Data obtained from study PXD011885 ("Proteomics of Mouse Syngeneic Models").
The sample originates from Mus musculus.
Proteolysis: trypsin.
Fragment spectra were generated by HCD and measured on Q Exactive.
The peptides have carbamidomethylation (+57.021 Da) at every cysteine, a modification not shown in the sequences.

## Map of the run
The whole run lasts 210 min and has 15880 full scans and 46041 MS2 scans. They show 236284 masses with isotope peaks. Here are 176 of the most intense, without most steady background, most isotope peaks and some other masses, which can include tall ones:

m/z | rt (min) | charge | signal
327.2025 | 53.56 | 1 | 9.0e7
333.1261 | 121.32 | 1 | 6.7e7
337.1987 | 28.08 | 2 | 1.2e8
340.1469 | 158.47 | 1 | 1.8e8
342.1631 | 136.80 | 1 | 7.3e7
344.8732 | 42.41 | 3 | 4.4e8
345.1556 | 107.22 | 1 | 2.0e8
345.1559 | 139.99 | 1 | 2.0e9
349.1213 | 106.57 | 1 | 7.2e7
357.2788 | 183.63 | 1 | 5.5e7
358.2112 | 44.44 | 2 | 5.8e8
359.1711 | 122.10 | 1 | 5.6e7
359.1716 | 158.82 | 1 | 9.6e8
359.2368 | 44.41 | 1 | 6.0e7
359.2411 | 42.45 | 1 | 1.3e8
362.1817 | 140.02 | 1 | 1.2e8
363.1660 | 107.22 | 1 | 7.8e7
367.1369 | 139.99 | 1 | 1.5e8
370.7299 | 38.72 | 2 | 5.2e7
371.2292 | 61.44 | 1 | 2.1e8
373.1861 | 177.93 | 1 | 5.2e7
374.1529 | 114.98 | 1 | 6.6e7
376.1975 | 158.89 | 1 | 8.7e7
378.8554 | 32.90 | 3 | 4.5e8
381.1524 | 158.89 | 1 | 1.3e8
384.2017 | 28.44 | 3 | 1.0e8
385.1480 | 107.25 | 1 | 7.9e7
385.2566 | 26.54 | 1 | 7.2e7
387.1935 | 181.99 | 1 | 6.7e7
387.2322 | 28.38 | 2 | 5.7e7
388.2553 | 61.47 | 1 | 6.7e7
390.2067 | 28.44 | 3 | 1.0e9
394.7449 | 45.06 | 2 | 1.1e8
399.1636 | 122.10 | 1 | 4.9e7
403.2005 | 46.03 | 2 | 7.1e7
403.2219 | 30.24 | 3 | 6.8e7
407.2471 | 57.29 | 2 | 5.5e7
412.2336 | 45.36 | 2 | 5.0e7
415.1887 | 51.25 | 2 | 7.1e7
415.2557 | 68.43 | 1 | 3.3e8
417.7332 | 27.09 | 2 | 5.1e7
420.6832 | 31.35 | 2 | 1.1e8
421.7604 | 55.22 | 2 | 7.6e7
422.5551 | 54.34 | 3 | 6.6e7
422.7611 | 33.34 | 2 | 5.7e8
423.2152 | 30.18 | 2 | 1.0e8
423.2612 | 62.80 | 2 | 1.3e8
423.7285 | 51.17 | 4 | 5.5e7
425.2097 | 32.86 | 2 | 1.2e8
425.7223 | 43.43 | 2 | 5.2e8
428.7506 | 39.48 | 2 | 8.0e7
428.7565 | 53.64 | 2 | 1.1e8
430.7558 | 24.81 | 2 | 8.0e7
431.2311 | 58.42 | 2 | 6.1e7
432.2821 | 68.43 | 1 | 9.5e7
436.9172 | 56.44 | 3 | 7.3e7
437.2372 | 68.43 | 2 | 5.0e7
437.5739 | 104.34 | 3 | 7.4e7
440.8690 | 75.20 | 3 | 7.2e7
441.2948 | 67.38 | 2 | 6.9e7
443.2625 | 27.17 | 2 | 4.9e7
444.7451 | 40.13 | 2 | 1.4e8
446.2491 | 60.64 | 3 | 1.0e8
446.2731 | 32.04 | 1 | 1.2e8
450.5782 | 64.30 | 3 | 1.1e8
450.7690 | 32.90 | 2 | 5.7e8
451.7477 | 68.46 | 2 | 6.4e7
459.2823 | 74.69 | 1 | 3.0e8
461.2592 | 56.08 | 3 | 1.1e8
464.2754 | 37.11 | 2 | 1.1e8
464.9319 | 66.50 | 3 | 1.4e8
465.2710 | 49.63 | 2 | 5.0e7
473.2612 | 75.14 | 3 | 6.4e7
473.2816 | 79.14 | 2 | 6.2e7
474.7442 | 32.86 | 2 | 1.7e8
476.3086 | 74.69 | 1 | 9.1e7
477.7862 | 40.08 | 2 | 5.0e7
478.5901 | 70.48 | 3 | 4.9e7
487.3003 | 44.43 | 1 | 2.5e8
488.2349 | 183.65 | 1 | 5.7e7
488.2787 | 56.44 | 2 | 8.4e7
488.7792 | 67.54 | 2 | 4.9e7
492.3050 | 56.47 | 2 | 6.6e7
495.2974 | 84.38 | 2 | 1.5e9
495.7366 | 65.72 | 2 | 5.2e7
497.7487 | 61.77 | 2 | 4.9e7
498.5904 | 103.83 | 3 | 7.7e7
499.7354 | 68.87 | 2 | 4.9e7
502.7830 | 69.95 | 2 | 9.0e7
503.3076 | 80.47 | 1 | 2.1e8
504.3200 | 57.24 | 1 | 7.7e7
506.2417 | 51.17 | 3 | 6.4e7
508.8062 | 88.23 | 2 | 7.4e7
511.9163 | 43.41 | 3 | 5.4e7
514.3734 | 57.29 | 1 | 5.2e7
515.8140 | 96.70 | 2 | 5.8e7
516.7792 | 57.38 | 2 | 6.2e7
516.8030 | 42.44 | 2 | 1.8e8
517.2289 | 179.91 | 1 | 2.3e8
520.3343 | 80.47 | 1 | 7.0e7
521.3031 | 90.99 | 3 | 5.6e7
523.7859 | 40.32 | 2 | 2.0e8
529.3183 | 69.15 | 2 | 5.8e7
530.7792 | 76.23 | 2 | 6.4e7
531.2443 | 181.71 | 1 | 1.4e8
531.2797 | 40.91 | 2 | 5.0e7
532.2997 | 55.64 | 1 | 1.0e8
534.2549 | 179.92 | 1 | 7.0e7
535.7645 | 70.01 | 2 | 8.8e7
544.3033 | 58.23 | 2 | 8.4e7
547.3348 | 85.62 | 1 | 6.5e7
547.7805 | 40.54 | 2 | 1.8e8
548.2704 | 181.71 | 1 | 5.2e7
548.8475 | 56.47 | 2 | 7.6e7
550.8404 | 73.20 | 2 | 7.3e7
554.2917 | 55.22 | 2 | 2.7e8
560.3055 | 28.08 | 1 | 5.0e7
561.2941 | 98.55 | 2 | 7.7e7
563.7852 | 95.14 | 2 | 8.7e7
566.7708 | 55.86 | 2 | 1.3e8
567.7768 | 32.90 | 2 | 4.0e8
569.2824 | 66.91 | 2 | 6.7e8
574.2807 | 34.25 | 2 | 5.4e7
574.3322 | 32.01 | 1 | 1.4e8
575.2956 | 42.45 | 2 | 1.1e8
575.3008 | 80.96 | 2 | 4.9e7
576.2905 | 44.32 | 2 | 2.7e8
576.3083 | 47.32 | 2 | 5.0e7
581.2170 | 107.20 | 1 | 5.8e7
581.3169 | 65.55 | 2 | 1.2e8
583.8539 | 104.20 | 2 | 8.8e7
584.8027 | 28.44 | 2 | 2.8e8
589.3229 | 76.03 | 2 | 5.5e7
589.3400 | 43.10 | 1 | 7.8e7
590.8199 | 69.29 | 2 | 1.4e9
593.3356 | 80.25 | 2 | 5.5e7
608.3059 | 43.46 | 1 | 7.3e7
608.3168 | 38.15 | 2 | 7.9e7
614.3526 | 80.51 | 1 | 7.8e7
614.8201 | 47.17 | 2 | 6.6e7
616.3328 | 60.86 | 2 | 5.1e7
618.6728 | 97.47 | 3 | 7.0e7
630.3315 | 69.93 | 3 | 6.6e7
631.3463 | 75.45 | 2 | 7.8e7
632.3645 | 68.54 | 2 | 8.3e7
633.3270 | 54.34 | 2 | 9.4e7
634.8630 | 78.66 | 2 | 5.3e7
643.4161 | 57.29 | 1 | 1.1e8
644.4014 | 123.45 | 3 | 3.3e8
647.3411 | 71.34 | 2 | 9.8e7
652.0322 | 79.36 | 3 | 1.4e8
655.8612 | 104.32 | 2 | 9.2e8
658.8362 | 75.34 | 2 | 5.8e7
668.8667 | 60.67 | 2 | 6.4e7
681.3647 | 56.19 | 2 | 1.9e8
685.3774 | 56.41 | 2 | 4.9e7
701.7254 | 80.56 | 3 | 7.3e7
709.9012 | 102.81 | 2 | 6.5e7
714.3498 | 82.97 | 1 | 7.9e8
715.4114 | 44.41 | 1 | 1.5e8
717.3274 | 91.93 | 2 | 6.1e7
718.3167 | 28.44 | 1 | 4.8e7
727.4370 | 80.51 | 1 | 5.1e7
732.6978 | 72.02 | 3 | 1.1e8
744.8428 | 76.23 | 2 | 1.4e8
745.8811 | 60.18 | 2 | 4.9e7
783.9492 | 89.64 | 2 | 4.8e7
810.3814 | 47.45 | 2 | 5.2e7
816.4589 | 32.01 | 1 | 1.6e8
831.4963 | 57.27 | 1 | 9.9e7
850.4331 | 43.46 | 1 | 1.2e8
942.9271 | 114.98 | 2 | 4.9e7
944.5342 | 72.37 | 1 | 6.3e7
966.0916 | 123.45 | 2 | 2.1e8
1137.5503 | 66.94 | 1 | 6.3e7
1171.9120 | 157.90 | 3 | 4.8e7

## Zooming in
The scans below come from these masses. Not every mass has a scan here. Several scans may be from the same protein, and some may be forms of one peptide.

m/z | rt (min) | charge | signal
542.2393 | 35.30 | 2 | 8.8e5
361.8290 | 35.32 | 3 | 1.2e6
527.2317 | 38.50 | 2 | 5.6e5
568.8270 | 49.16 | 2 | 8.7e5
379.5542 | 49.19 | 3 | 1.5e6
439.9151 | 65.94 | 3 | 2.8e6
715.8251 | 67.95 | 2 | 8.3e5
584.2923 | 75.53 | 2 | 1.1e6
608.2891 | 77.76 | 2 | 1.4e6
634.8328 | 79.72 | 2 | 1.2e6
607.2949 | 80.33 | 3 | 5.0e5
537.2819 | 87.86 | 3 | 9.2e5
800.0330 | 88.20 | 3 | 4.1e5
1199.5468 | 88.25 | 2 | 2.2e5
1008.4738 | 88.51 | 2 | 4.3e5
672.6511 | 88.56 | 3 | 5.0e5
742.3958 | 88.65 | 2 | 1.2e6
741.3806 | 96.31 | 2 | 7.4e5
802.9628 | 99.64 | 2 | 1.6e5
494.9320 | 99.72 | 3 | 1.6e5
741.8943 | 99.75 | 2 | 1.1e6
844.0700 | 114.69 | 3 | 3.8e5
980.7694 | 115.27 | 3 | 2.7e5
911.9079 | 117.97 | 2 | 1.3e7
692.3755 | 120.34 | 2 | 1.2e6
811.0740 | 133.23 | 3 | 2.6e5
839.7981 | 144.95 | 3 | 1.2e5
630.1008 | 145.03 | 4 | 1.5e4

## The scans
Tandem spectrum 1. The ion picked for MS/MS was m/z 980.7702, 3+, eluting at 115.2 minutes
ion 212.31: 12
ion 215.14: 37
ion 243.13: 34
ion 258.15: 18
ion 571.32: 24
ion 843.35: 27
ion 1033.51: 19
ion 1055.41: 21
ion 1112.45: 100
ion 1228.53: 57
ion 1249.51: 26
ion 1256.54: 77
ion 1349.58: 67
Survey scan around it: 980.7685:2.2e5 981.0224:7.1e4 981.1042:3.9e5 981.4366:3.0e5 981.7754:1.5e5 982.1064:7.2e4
What it could be:
1) LEWGEDEQSLELVYHGPDTCFEMR (90%)
Source protein: Fibronectin type III domain-containing protein 3B (Fndc3b, Q6NWW9)
Ion assignments: a2 215.14, b2 243.13, y6 843.35, y9 1112.45, y10 1249.51, y21^2 1256.54, y22^2 1349.58

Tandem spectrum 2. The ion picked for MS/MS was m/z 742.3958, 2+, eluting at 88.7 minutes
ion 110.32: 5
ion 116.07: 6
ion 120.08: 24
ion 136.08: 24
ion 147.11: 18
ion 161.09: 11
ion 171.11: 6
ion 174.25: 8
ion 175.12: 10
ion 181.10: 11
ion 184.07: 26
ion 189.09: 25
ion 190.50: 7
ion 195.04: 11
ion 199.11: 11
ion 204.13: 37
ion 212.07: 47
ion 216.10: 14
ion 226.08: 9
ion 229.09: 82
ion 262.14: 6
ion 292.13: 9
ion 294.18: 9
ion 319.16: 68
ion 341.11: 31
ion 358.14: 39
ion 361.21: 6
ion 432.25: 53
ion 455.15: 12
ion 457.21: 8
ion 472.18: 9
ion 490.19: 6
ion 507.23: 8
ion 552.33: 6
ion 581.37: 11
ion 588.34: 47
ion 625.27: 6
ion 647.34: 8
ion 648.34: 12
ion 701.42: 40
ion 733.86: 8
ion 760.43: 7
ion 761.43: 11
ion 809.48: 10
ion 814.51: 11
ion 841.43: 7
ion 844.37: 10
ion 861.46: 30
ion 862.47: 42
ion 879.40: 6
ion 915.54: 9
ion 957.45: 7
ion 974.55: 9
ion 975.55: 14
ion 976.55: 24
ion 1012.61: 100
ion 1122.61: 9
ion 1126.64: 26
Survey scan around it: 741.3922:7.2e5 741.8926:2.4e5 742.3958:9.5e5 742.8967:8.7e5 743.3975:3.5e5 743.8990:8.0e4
What it could be:
1) NNENPTLLGVLN[Deamidated]GK (99%)
Source protein: 1-acyl-sn-glycerol-3-phosphate acyltransferase delta (Agpat4, Q8K4X7)
Ion assignments: y1 147.11, internal LG 171.11, internal PT-H2O 181.10, internal PT 199.11, y2 204.13, b2-NH3 212.07, b2 229.09, y3 319.16, b3-NH3 341.11, b3 358.14, y4 432.25, b4-NH3 455.15, b4 472.18, internal PTLLGV 581.37, y6 588.34, y7 701.42, y8 814.51, y9 915.54, y10 1012.61, y11 1126.64

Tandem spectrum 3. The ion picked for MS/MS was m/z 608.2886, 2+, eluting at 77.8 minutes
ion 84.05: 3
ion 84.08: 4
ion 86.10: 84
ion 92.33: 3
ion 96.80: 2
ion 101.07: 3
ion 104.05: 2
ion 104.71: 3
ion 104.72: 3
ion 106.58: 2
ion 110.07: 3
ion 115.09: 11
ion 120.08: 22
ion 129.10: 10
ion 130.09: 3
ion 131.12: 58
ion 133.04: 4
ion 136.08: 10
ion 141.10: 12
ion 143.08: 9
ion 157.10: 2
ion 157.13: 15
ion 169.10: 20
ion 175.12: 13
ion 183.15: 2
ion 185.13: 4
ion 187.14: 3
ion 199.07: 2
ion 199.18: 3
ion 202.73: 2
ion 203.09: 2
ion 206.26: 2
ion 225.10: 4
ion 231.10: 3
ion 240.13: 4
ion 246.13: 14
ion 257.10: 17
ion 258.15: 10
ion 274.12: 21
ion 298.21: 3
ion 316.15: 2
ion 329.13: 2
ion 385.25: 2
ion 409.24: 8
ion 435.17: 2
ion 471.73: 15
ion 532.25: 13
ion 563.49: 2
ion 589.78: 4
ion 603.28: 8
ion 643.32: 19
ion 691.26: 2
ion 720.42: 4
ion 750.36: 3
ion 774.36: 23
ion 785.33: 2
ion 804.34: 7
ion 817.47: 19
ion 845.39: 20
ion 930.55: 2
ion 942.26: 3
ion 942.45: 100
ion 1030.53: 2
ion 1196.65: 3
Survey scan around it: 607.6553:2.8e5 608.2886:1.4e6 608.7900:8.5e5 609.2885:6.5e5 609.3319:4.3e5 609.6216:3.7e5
What it could be:
1) LCPAMGYTFR (99%)
Source protein: Fibronectin type III domain-containing protein 3B (Fndc3b, Q6NWW9)
Ion assignments: imm(L/I) 86.10, imm(M) 104.05, imm(F) 120.08, imm(C(cam)) 133.04, imm(Y) 136.08, internal PA-CO 141.10, internal PA 169.10, y1 175.12, internal AM 203.09, a2 246.13, b2 274.12, internal CPA 329.13, y8^2 471.73, y5 643.32, y6 774.36, y7 845.39, y8 942.45

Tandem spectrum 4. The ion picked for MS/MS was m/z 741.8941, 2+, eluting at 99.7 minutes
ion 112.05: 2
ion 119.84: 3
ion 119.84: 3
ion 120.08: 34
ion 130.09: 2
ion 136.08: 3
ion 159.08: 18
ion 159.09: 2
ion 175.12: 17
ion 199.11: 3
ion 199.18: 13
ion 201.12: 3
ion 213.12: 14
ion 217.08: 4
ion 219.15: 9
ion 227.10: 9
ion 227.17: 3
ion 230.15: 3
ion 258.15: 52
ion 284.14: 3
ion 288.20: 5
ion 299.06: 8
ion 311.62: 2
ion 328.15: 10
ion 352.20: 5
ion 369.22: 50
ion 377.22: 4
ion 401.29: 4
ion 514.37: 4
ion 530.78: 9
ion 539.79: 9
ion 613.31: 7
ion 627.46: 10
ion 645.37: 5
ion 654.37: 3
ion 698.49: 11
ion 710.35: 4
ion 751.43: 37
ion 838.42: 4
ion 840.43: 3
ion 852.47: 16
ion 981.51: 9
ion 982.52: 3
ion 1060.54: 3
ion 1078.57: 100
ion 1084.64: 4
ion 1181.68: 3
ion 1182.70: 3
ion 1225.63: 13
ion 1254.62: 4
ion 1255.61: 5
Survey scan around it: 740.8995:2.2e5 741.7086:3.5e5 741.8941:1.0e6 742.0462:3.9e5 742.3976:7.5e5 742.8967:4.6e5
What it could be:
1) TGVFPETPWVPPR (99%)
Source protein: 1-acyl-sn-glycerol-3-phosphate acyltransferase delta (Agpat4, Q8K4X7)
Ion assignments: imm(F) 120.08, b2 159.08, y1 175.12, internal TP 199.11, internal PE 227.10, a3 230.15, b3 258.15, internal PW 284.14, internal PET 328.15, y3-NH3 352.20, y3 369.22, y9-H2O^2 530.78, y9^2 539.79, y5 654.37, internal PETPWV 710.35, y6 751.43, y7 852.47, y8 981.51, y9 1078.57, y10 1225.63
Likely also present: VFESTCSSGSPGSNQALLLLR (3+), giving y2 288.20, y3 401.29, y4 514.37, y5 627.46, y6 698.49

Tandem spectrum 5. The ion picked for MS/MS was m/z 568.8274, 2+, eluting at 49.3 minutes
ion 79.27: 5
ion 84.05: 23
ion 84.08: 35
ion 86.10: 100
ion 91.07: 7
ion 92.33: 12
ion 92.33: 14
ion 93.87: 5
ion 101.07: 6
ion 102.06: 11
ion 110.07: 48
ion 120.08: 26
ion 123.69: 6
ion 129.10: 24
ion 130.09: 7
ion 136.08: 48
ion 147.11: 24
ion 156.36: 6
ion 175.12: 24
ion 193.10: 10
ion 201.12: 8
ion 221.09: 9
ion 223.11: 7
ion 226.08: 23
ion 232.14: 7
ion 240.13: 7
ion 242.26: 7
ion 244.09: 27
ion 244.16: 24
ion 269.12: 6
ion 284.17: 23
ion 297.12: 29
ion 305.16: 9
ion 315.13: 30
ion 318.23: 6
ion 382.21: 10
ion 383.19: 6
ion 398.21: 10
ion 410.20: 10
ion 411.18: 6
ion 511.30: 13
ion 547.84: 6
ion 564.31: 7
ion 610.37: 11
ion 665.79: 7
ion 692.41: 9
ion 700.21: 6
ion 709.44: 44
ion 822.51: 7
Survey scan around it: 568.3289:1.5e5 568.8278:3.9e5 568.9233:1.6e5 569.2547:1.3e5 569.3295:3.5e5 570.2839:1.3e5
What it could be:
1) ENAIVVLNHK (99%)
Source protein: 1-acyl-sn-glycerol-3-phosphate acyltransferase delta (Agpat4, Q8K4X7)
Ion assignments: imm(E-H2O) 84.05, imm(K-NH3) 84.08, imm(L/I) 86.10, a1 102.06, imm(H) 110.07, y1-H2O 129.10, y1-NH3 130.09, y1 147.11, b2-H2O 226.08, b2 244.09, y2 284.17, b3-H2O 297.12, b3 315.13, y3 398.21, b4-H2O 410.20, y4 511.30, y5 610.37, y6-NH3 692.41, y6 709.44

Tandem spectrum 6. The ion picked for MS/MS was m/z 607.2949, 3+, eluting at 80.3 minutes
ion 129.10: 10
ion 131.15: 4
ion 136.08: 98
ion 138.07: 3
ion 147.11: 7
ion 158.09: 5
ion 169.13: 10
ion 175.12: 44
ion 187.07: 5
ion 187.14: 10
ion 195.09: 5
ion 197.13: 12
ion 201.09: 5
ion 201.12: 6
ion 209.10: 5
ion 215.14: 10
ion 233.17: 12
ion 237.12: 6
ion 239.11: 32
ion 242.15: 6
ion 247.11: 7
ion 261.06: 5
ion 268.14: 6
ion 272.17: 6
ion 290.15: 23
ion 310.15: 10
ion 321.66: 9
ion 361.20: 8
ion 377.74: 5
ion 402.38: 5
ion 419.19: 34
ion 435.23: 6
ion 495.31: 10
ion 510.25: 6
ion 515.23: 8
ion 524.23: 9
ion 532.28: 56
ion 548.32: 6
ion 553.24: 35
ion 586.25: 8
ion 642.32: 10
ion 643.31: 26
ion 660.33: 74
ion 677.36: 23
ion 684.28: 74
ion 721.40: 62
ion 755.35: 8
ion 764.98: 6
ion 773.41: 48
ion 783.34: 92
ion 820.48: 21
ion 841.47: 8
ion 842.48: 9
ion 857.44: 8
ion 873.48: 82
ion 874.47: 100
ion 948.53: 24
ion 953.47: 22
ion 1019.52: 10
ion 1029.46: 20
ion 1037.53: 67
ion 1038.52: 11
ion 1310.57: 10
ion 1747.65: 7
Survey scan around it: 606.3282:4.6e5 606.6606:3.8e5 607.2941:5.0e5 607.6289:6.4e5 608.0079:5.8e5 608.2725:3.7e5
What it could be:
1) THAAGDMVYTLQLEDR (99%)
Source protein: Fibronectin type III domain-containing protein 3B (Fndc3b, Q6NWW9)
Ion assignments: imm(Y) 136.08, y1-NH3 158.09, y1 175.12, internal TL-CO 187.14, internal TL-H2O 197.13, internal HA 209.10, internal TL 215.14, b2 239.11, internal LQ 242.15, y2 290.15, b3 310.15, y5-H2O^2 321.66, y3 419.19, b10-H2O^2 515.23, b10^2 524.23, y4 532.28, b6 553.24, y5-H2O 642.32, y5-NH3 643.31, y5 660.33, b7 684.28, a8 755.35, y6 773.41, b8 783.34, y7-NH3 857.44, y7 874.47, y8-H2O 1019.52, b10-H2O 1029.46, y8 1037.53

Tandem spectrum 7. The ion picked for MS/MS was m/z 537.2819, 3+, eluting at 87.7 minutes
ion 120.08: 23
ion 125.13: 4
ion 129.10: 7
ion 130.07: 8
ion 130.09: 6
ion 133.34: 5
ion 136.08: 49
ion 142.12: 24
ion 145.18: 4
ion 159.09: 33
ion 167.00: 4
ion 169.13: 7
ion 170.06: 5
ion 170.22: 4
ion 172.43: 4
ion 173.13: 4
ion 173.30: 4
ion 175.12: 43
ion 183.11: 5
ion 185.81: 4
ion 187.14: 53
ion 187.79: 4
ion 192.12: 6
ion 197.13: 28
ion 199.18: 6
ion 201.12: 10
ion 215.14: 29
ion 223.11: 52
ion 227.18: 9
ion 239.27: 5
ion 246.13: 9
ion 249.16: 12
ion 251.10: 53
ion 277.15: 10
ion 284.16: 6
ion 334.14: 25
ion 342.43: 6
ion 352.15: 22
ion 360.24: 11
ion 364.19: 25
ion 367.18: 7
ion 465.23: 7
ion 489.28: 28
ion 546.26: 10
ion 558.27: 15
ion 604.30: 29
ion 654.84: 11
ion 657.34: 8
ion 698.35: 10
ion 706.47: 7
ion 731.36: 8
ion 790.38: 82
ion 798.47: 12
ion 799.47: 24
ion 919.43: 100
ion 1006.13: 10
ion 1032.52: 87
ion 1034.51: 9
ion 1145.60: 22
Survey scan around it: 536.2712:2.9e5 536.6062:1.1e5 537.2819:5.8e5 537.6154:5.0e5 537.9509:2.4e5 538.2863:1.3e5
What it could be:
1) ITSYLLEWDEGKR (99%)
Source protein: Fibronectin type III domain-containing protein 3B (Fndc3b, Q6NWW9)
Ion assignments: imm(Y) 136.08, imm(W) 159.09, y1 175.12, a2 187.14, b2-H2O 197.13, internal LL-CO 199.18, b2 215.14, internal SY-CO 223.11, internal LL 227.18, internal YL-CO 249.16, internal SY 251.10, internal YL 277.15, b3-H2O 284.16, internal TSY-H2O 334.14, internal TSY 352.15, y3 360.24, internal SYL 364.19, b4 465.23, y4 489.28, y5 604.30, y10^2 654.84, y11^2 698.35, y6 790.38, y7 919.43, y8 1032.52, y9 1145.60

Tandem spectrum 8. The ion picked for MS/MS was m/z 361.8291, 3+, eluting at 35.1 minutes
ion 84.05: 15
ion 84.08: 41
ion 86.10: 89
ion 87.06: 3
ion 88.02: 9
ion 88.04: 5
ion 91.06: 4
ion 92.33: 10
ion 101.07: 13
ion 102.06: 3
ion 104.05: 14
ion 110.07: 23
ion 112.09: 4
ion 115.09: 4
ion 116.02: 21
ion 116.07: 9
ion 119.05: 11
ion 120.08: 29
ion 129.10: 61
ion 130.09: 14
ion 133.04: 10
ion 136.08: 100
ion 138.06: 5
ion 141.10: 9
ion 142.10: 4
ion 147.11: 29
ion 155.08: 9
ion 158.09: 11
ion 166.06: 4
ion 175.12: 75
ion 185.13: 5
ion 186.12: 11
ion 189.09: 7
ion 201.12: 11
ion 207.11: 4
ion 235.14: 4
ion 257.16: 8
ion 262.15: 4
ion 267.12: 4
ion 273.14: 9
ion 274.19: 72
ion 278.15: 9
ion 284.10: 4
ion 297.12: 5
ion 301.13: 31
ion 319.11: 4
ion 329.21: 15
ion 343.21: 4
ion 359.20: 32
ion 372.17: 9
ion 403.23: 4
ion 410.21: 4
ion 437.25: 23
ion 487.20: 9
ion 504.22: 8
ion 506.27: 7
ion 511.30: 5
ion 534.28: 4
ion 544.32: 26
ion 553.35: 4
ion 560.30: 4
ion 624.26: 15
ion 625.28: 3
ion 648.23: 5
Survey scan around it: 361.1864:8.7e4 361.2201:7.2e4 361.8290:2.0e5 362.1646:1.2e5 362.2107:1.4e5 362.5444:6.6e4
What it could be:
1) YHADCYVR (99%)
Source protein: 1-acyl-sn-glycerol-3-phosphate acyltransferase delta (Agpat4, Q8K4X7)
Ion assignments: imm(D) 88.04, imm(H) 110.07, imm(R-NH3) 112.09, imm(C(cam)) 133.04, imm(Y) 136.08, y1-NH3 158.09, y1 175.12, y2-NH3 257.16, a2 273.14, y2 274.19, b2 301.13, b3 372.17, y3 437.25, b4 487.20

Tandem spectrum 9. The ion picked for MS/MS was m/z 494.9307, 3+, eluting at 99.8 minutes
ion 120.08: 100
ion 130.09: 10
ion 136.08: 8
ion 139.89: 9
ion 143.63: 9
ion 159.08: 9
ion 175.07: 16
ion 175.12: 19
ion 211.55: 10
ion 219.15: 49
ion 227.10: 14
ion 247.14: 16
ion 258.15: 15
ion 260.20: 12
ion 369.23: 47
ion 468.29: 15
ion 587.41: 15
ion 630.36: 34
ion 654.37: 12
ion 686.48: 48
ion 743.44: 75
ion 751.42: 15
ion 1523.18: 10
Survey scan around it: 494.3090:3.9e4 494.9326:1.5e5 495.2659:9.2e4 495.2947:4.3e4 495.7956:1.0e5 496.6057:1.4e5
The same neutral mass as scan 4, in a different charge state and at about the same time. Recurring here: scan 4's b2, b3, y1, y3, y5 and y6.
What it could be:
1) TGVFPETPWVPPR (99%)
Source protein: 1-acyl-sn-glycerol-3-phosphate acyltransferase delta (Agpat4, Q8K4X7)
Ion assignments: imm(F) 120.08, b2 159.08, y1 175.12, internal VF-CO 219.15, internal PE 227.10, internal VF 247.14, b3 258.15, y3 369.23, y4 468.29, y5 654.37, y6 751.42

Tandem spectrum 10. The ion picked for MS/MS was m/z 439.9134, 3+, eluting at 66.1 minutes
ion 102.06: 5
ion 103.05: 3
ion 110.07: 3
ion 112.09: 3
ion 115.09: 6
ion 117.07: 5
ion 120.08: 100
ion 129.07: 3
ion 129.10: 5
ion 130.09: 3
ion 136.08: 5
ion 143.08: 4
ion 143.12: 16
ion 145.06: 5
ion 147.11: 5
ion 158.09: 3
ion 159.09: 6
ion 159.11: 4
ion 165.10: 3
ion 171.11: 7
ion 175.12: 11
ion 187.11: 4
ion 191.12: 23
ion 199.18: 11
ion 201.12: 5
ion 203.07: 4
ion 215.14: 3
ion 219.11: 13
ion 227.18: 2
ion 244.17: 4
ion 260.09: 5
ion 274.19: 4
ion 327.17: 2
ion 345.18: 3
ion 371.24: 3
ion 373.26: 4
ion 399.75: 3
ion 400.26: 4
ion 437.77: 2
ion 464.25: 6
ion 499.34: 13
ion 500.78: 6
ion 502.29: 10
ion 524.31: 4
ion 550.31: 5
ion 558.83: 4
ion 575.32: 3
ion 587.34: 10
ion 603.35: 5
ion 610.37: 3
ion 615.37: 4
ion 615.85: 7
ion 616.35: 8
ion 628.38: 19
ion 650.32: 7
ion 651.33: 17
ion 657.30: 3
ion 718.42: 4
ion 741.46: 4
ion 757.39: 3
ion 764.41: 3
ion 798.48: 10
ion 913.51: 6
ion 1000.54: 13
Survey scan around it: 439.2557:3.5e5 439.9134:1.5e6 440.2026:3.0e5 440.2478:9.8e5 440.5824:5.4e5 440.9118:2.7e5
What it could be:
1) FAVSDGLEVRPK (99%)
Source protein: Solute carrier family 25 member 32 (Slc25a32, Q8BMG8)
Ion assignments: imm(E) 102.06, imm(R-NH3) 112.09, imm(F) 120.08, y1-H2O 129.10, y1-NH3 130.09, internal AV-CO 143.12, y1 147.11, internal VS-CO 159.11, internal AV 171.11, internal VS 187.11, a2 191.12, internal SD 203.07, b2 219.11, y2 244.17, internal SDG 260.09, y6^2 371.24, y7^2 399.75, y3 400.26, y4 499.34, y9^2 500.78, y10^2 550.31, y5-H2O 610.37, y5 628.38, y6 741.46, y7 798.48, y8 913.51, y9 1000.54

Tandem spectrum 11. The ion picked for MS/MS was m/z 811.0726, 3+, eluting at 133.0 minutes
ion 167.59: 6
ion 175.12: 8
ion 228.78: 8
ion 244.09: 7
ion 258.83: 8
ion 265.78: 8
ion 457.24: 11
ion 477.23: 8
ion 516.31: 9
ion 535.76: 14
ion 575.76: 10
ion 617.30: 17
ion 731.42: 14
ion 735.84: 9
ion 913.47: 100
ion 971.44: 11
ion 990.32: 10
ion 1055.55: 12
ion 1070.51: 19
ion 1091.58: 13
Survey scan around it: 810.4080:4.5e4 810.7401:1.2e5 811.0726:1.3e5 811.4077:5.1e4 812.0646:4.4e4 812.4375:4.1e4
What it could be:
1) SPEEGAWTLVYAAAAPELEGVGGR picked at isotope +1 (60%)
Source protein: Polyprenol dehydrogenase (Dhrsx, Q8VBZ0), if the peptide is right
Ion assignments: y1 175.12, y9^2 457.24, y9 913.47, b9 971.44, y11 1055.55, b10 1070.51

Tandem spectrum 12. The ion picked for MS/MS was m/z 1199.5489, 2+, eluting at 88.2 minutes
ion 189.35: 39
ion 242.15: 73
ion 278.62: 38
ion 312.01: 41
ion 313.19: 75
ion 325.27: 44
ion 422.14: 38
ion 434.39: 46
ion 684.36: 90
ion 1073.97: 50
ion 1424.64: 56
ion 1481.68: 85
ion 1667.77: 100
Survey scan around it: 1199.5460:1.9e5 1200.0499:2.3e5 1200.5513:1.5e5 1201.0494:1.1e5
What it could be:
1) IQAMSEAGEGPYSETYTFSTTK (90%)
Source protein: Fibronectin type III domain-containing protein 3B (Fndc3b, Q6NWW9)
Ion assignments: b2 242.15, b3 313.19, y6 684.36, y12 1424.64, y13 1481.68

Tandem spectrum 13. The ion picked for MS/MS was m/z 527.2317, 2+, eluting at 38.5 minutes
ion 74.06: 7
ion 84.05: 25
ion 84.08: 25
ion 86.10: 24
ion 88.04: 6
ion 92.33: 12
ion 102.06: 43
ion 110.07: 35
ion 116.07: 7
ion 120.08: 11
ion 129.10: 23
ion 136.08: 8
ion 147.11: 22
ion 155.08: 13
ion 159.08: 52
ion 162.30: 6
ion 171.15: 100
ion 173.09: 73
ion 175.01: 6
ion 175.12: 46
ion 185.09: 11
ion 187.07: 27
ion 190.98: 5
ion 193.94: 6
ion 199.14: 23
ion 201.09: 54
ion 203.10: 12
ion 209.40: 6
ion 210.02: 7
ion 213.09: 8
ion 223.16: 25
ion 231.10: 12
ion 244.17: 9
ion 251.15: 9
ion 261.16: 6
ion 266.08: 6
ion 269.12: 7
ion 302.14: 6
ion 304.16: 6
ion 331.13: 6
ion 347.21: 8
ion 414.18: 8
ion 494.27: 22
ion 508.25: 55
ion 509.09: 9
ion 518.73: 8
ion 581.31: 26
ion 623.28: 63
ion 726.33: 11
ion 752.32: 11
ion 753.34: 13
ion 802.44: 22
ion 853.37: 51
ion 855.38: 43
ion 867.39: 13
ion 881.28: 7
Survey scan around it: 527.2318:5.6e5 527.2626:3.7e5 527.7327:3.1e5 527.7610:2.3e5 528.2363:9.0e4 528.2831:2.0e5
What it could be:
1) AETEDGFER (99%)
Source protein: Polyprenol dehydrogenase (Dhrsx, Q8VBZ0)
Ion assignments: imm(T) 74.06, imm(E-H2O) 84.05, imm(D) 88.04, imm(E) 102.06, imm(F) 120.08, a2 173.09, y1 175.12, b2 201.09, b3 302.14, y2 304.16, y4 508.25, y5 623.28, y6 752.32, y7 853.37

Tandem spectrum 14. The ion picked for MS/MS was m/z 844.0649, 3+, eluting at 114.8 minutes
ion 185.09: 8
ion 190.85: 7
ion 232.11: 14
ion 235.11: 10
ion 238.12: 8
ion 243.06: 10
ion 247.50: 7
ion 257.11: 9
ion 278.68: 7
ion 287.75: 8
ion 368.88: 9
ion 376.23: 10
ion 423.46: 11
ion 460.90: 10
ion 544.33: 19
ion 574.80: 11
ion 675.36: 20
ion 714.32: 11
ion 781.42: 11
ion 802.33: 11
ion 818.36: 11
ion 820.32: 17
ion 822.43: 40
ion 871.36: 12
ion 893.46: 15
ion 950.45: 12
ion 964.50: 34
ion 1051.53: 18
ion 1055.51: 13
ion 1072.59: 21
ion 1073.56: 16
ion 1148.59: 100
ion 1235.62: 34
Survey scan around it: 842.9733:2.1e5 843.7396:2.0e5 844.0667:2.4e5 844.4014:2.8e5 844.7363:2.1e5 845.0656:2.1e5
What it could be:
1) CVDTSQELSGAFSPSAAFMLQQR (90%)
Source protein: Fibronectin type III domain-containing protein 3B (Fndc3b, Q6NWW9)
Ion assignments: internal SP 185.09, a2 232.11, y4 544.33, y10^2 574.80, y5 675.36, b7 820.32, y6 822.43, y7 893.46, y8 964.50, y9 1051.53, y10 1148.59, y11 1235.62

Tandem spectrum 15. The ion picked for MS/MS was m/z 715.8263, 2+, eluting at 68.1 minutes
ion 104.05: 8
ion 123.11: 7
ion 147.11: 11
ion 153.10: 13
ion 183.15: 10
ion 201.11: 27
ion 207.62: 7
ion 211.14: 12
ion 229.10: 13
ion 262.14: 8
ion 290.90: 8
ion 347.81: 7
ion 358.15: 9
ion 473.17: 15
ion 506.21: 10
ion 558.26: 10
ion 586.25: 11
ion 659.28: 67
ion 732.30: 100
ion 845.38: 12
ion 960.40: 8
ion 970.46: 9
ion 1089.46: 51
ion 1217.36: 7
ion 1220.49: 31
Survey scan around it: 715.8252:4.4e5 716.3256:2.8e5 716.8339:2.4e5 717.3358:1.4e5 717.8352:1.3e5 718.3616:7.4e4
What it could be:
1) IPMEDIPEDEDK (99%)
Source protein: 1-acyl-sn-glycerol-3-phosphate acyltransferase delta (Agpat4, Q8K4X7)
Ion assignments: imm(M) 104.05, y1 147.11, a2 183.15, internal PM-CO 201.11, b2 211.14, internal PM 229.10, y2 262.14, y6-NH3^2 358.15, internal PMED 473.17, y4 506.21, a5 558.26, b5 586.25, y11^2 659.28, y6 732.30, y7 845.38, y8 960.40, y9 1089.46, y10 1220.49

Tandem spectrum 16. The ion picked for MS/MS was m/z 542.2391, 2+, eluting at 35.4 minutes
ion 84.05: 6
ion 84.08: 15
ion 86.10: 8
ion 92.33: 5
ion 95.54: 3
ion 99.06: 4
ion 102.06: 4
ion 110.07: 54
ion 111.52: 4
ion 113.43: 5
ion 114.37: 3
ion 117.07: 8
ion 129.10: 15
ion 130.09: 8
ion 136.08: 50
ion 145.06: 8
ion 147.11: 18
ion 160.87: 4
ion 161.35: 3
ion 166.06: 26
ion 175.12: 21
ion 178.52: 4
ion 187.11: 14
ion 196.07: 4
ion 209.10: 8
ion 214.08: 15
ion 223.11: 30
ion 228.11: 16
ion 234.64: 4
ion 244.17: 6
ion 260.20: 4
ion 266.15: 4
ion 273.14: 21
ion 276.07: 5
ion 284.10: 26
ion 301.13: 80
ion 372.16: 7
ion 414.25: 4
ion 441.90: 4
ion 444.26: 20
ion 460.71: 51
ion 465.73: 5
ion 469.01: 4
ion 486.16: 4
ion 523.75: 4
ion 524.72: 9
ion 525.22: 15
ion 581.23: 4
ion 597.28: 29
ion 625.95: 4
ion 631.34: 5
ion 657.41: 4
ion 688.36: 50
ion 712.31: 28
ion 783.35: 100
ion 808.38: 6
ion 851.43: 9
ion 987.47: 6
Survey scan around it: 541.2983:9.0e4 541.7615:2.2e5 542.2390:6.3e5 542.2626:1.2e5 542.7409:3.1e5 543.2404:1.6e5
The same neutral mass as scan 8, at another charge and at about the same time. Shared peaks include that scan's b2, b3 and y1.
What it could be:
1) YHADCYVR (99%)
Source protein: 1-acyl-sn-glycerol-3-phosphate acyltransferase delta (Agpat4, Q8K4X7)
Ion assignments: imm(H) 110.07, imm(Y) 136.08, y1 175.12, internal HA 209.10, a2 273.14, b2 301.13, b3 372.16, y7^2 460.71, y4 597.28, y5 712.31, y6 783.35

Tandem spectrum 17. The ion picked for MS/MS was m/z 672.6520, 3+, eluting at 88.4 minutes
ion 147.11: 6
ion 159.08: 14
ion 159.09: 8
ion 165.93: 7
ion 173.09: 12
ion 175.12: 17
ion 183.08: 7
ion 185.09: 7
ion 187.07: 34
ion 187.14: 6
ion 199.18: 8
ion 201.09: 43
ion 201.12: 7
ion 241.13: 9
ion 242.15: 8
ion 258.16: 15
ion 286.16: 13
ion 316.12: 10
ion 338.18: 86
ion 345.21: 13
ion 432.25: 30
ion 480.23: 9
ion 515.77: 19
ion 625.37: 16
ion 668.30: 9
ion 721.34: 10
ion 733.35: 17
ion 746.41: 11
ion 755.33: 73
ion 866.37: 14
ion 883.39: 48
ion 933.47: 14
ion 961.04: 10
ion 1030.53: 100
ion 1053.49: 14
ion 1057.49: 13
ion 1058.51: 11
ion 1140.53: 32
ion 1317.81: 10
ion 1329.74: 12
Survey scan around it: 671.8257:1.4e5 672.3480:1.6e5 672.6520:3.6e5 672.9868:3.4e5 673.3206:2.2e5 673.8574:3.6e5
What it could be:
1) GEEATFQISGLQSNTDYR (99%)
Source protein: Fibronectin type III domain-containing protein 3B (Fndc3b, Q6NWW9)
Ion assignments: a2 159.08, internal AT 173.09, y1 175.12, b2 187.07, internal IS 201.12, internal QI 242.15, b3 316.12, y2 338.18, y5 668.30, y6 755.33, y7-NH3 866.37, y7 883.39, y9 1053.49, y10 1140.53
Likely also present: EALPSIWDSPTK (2+), giving y1 147.11, b2 201.09, y3 345.21, y4 432.25, y6 733.35, y8 933.47, y9 1030.53

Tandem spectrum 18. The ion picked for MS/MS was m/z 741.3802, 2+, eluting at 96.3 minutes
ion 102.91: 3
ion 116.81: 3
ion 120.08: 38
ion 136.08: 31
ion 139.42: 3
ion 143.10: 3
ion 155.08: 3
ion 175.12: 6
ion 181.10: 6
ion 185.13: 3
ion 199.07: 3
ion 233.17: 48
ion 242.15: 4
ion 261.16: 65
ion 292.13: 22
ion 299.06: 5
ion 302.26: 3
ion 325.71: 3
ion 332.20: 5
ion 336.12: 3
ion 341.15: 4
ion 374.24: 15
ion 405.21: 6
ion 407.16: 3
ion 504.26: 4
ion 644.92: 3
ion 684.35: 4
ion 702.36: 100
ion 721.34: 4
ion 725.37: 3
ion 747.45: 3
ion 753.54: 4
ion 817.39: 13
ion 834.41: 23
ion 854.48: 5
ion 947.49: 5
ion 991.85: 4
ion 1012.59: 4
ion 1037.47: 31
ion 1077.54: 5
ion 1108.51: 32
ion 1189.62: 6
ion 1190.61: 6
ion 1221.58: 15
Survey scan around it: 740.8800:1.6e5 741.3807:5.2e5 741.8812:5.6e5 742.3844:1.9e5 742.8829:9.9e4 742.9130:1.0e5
What it could be:
1) LFLAGYDPTPTMR (99%)
Source protein: Vacuolar protein sorting-associated protein 26A (Vps26a, P40336)
Ion assignments: imm(F) 120.08, imm(Y) 136.08, y1 175.12, internal LA 185.13, a2 233.17, internal LAG 242.15, b2 261.16, internal AGY 292.13, internal FLA 332.20, internal GYD 336.12, b3 374.24, internal LAGY 405.21, internal AGYD 407.16, y4 504.26, y6-H2O 684.35, y6 702.36, y7 817.39, y9 1037.47, y10 1108.51, y11 1221.58

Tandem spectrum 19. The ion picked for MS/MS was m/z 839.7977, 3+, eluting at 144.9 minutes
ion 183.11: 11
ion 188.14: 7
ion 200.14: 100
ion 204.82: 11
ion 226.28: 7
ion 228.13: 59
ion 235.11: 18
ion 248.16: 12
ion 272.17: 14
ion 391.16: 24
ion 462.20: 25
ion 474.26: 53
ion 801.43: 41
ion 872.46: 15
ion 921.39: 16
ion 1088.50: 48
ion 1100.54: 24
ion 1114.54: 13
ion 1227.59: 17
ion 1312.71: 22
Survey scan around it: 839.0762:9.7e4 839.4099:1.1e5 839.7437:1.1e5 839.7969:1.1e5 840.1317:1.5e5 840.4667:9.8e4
What it could be:
1) DFQALGLPLHLLVNNAGVMLEPR (90%)
Source protein: Polyprenol dehydrogenase (Dhrsx, Q8VBZ0)
Ion assignments: internal AGV 228.13, a2 235.11, y2 272.17, b3 391.16, b4 462.20, y7 801.43, y8 872.46, y10 1100.54, y12 1312.71

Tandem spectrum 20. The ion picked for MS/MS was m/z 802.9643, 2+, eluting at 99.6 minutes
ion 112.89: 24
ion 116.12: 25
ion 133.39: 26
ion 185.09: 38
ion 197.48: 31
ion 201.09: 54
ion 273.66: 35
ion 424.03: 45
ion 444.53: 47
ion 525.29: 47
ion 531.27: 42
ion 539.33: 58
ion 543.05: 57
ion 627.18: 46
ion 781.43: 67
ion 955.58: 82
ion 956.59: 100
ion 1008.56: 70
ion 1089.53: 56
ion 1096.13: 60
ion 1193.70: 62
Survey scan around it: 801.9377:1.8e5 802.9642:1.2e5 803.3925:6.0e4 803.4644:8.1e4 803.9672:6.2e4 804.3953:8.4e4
What it could be:
1) EAVLALNIQNPGIPR (90%)
Source protein: Semaphorin-4A (Sema4a, Q62178)
Ion assignments: b2 201.09, y5 539.33, y7 781.43, y9 1008.56

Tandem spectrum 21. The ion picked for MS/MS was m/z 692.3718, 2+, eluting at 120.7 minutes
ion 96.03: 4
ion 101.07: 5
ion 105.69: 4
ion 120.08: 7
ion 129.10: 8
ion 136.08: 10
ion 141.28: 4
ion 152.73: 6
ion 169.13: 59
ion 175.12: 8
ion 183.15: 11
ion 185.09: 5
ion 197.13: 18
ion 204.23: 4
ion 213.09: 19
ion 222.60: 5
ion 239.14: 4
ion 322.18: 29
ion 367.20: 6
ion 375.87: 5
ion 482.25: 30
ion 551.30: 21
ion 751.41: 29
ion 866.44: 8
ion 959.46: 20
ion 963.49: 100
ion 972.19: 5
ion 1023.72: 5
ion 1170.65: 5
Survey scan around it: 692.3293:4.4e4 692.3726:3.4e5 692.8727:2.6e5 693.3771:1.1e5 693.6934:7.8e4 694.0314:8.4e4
What it could be:
1) [Gln->pyro-Glu]-QLPVPDSITGFAR (99%)
Source protein: CDGSH iron-sulfur domain-containing protein 2 (Cisd2, Q9CQB5)
Ion assignments: imm(Q) 101.07, imm(F) 120.08, y1 175.12, internal PD-CO 185.09, a2 197.13, internal PD 213.09, b3 322.18, y7-H2O^2 367.20, y9^2 482.25, y5 551.30, y7 751.41, y8 866.44, y9 963.49

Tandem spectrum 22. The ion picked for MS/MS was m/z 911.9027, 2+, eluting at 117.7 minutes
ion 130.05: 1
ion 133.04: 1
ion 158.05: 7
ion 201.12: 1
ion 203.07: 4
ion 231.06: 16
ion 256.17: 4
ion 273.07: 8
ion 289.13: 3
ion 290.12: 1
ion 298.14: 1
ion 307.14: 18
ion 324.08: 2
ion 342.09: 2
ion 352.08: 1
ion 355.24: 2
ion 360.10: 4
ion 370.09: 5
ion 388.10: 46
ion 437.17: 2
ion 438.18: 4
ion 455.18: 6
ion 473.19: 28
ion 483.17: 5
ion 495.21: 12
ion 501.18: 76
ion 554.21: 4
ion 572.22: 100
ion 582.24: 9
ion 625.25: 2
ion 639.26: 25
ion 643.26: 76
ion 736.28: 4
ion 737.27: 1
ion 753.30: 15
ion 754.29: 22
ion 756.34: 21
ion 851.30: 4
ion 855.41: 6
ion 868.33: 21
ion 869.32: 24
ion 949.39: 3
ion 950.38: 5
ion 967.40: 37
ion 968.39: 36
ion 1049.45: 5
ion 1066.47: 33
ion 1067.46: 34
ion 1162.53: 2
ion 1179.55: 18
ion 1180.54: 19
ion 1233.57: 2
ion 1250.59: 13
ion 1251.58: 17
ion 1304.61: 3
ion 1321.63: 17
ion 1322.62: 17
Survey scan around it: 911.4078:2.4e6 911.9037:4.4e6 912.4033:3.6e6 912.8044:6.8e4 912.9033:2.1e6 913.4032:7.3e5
What it could be: no confident match

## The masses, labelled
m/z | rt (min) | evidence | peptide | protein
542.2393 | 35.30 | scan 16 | YHADCYVR | Agpat4
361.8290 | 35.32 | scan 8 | YHADCYVR | Agpat4
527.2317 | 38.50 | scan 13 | AETEDGFER | Dhrsx
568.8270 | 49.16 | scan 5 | ENAIVVLNHK | Agpat4
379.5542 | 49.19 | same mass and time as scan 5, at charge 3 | ENAIVVLNHK | Agpat4
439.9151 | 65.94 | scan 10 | FAVSDGLEVRPK | Slc25a32
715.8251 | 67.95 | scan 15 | IPMEDIPEDEDK | Agpat4
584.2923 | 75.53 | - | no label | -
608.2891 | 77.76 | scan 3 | LCPAMGYTFR | Fndc3b
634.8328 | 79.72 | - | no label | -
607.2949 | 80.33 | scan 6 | THAAGDMVYTLQLEDR | Fndc3b
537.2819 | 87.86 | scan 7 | ITSYLLEWDEGKR | Fndc3b
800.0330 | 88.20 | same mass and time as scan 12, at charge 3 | IQAMSEAGEGPYSETYTFSTTK | Fndc3b
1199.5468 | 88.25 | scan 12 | IQAMSEAGEGPYSETYTFSTTK | Fndc3b
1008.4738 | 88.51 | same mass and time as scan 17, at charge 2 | GEEATFQISGLQSNTDYR | Fndc3b
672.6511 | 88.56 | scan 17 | GEEATFQISGLQSNTDYR | Fndc3b
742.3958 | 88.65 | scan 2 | NNENPTLLGVLN[Deamidated]GK | Agpat4
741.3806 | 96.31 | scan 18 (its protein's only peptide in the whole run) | LFLAGYDPTPTMR | Vps26a (rests on one peptide)
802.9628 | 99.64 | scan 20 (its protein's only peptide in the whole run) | EAVLALNIQNPGIPR | Sema4a (rests on one peptide)
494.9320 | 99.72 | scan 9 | TGVFPETPWVPPR | Agpat4
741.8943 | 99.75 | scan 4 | TGVFPETPWVPPR | Agpat4
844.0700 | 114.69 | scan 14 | CVDTSQELSGAFSPSAAFMLQQR | Fndc3b
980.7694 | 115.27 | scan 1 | LEWGEDEQSLELVYHGPDTCFEMR | Fndc3b
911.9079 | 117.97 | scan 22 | no label | -
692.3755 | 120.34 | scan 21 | [Gln->pyro-Glu]-QLPVPDSITGFAR | Cisd2
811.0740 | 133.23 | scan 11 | SPEEGAWTLVYAAAAPELEGVGGR picked at isotope +1 (uncertain) | Dhrsx, if the peptide is right
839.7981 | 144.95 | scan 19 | DFQALGLPLHLLVNNAGVMLEPR | Dhrsx
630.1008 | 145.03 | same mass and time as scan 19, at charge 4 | DFQALGLPLHLLVNNAGVMLEPR | Dhrsx

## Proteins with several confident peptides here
- Scans 1, 3, 6, 7, 12, 14 and 17: 7 peptides of Fibronectin type III domain-containing protein 3B (Fndc3b, Q6NWW9). These scans cover residues 412-424, 444-453, 805-828, 988-1003, 1033-1054, 1108-1125 and 1134-1156 of its 1207 residues.
- Scans 2, 4, 5, 8, 9, 15 and 16: 5 peptides of 1-acyl-sn-glycerol-3-phosphate acyltransferase delta (Agpat4, Q8K4X7). These scans cover residues 88-97, 234-247, 249-256, 258-269 and 291-303 of its 378 residues.
- Scans 13 and 19: 2 peptides of Polyprenol dehydrogenase (Dhrsx, Q8VBZ0). These scans cover residues 115-146 of its 335 residues. Scan 11 may belong here too.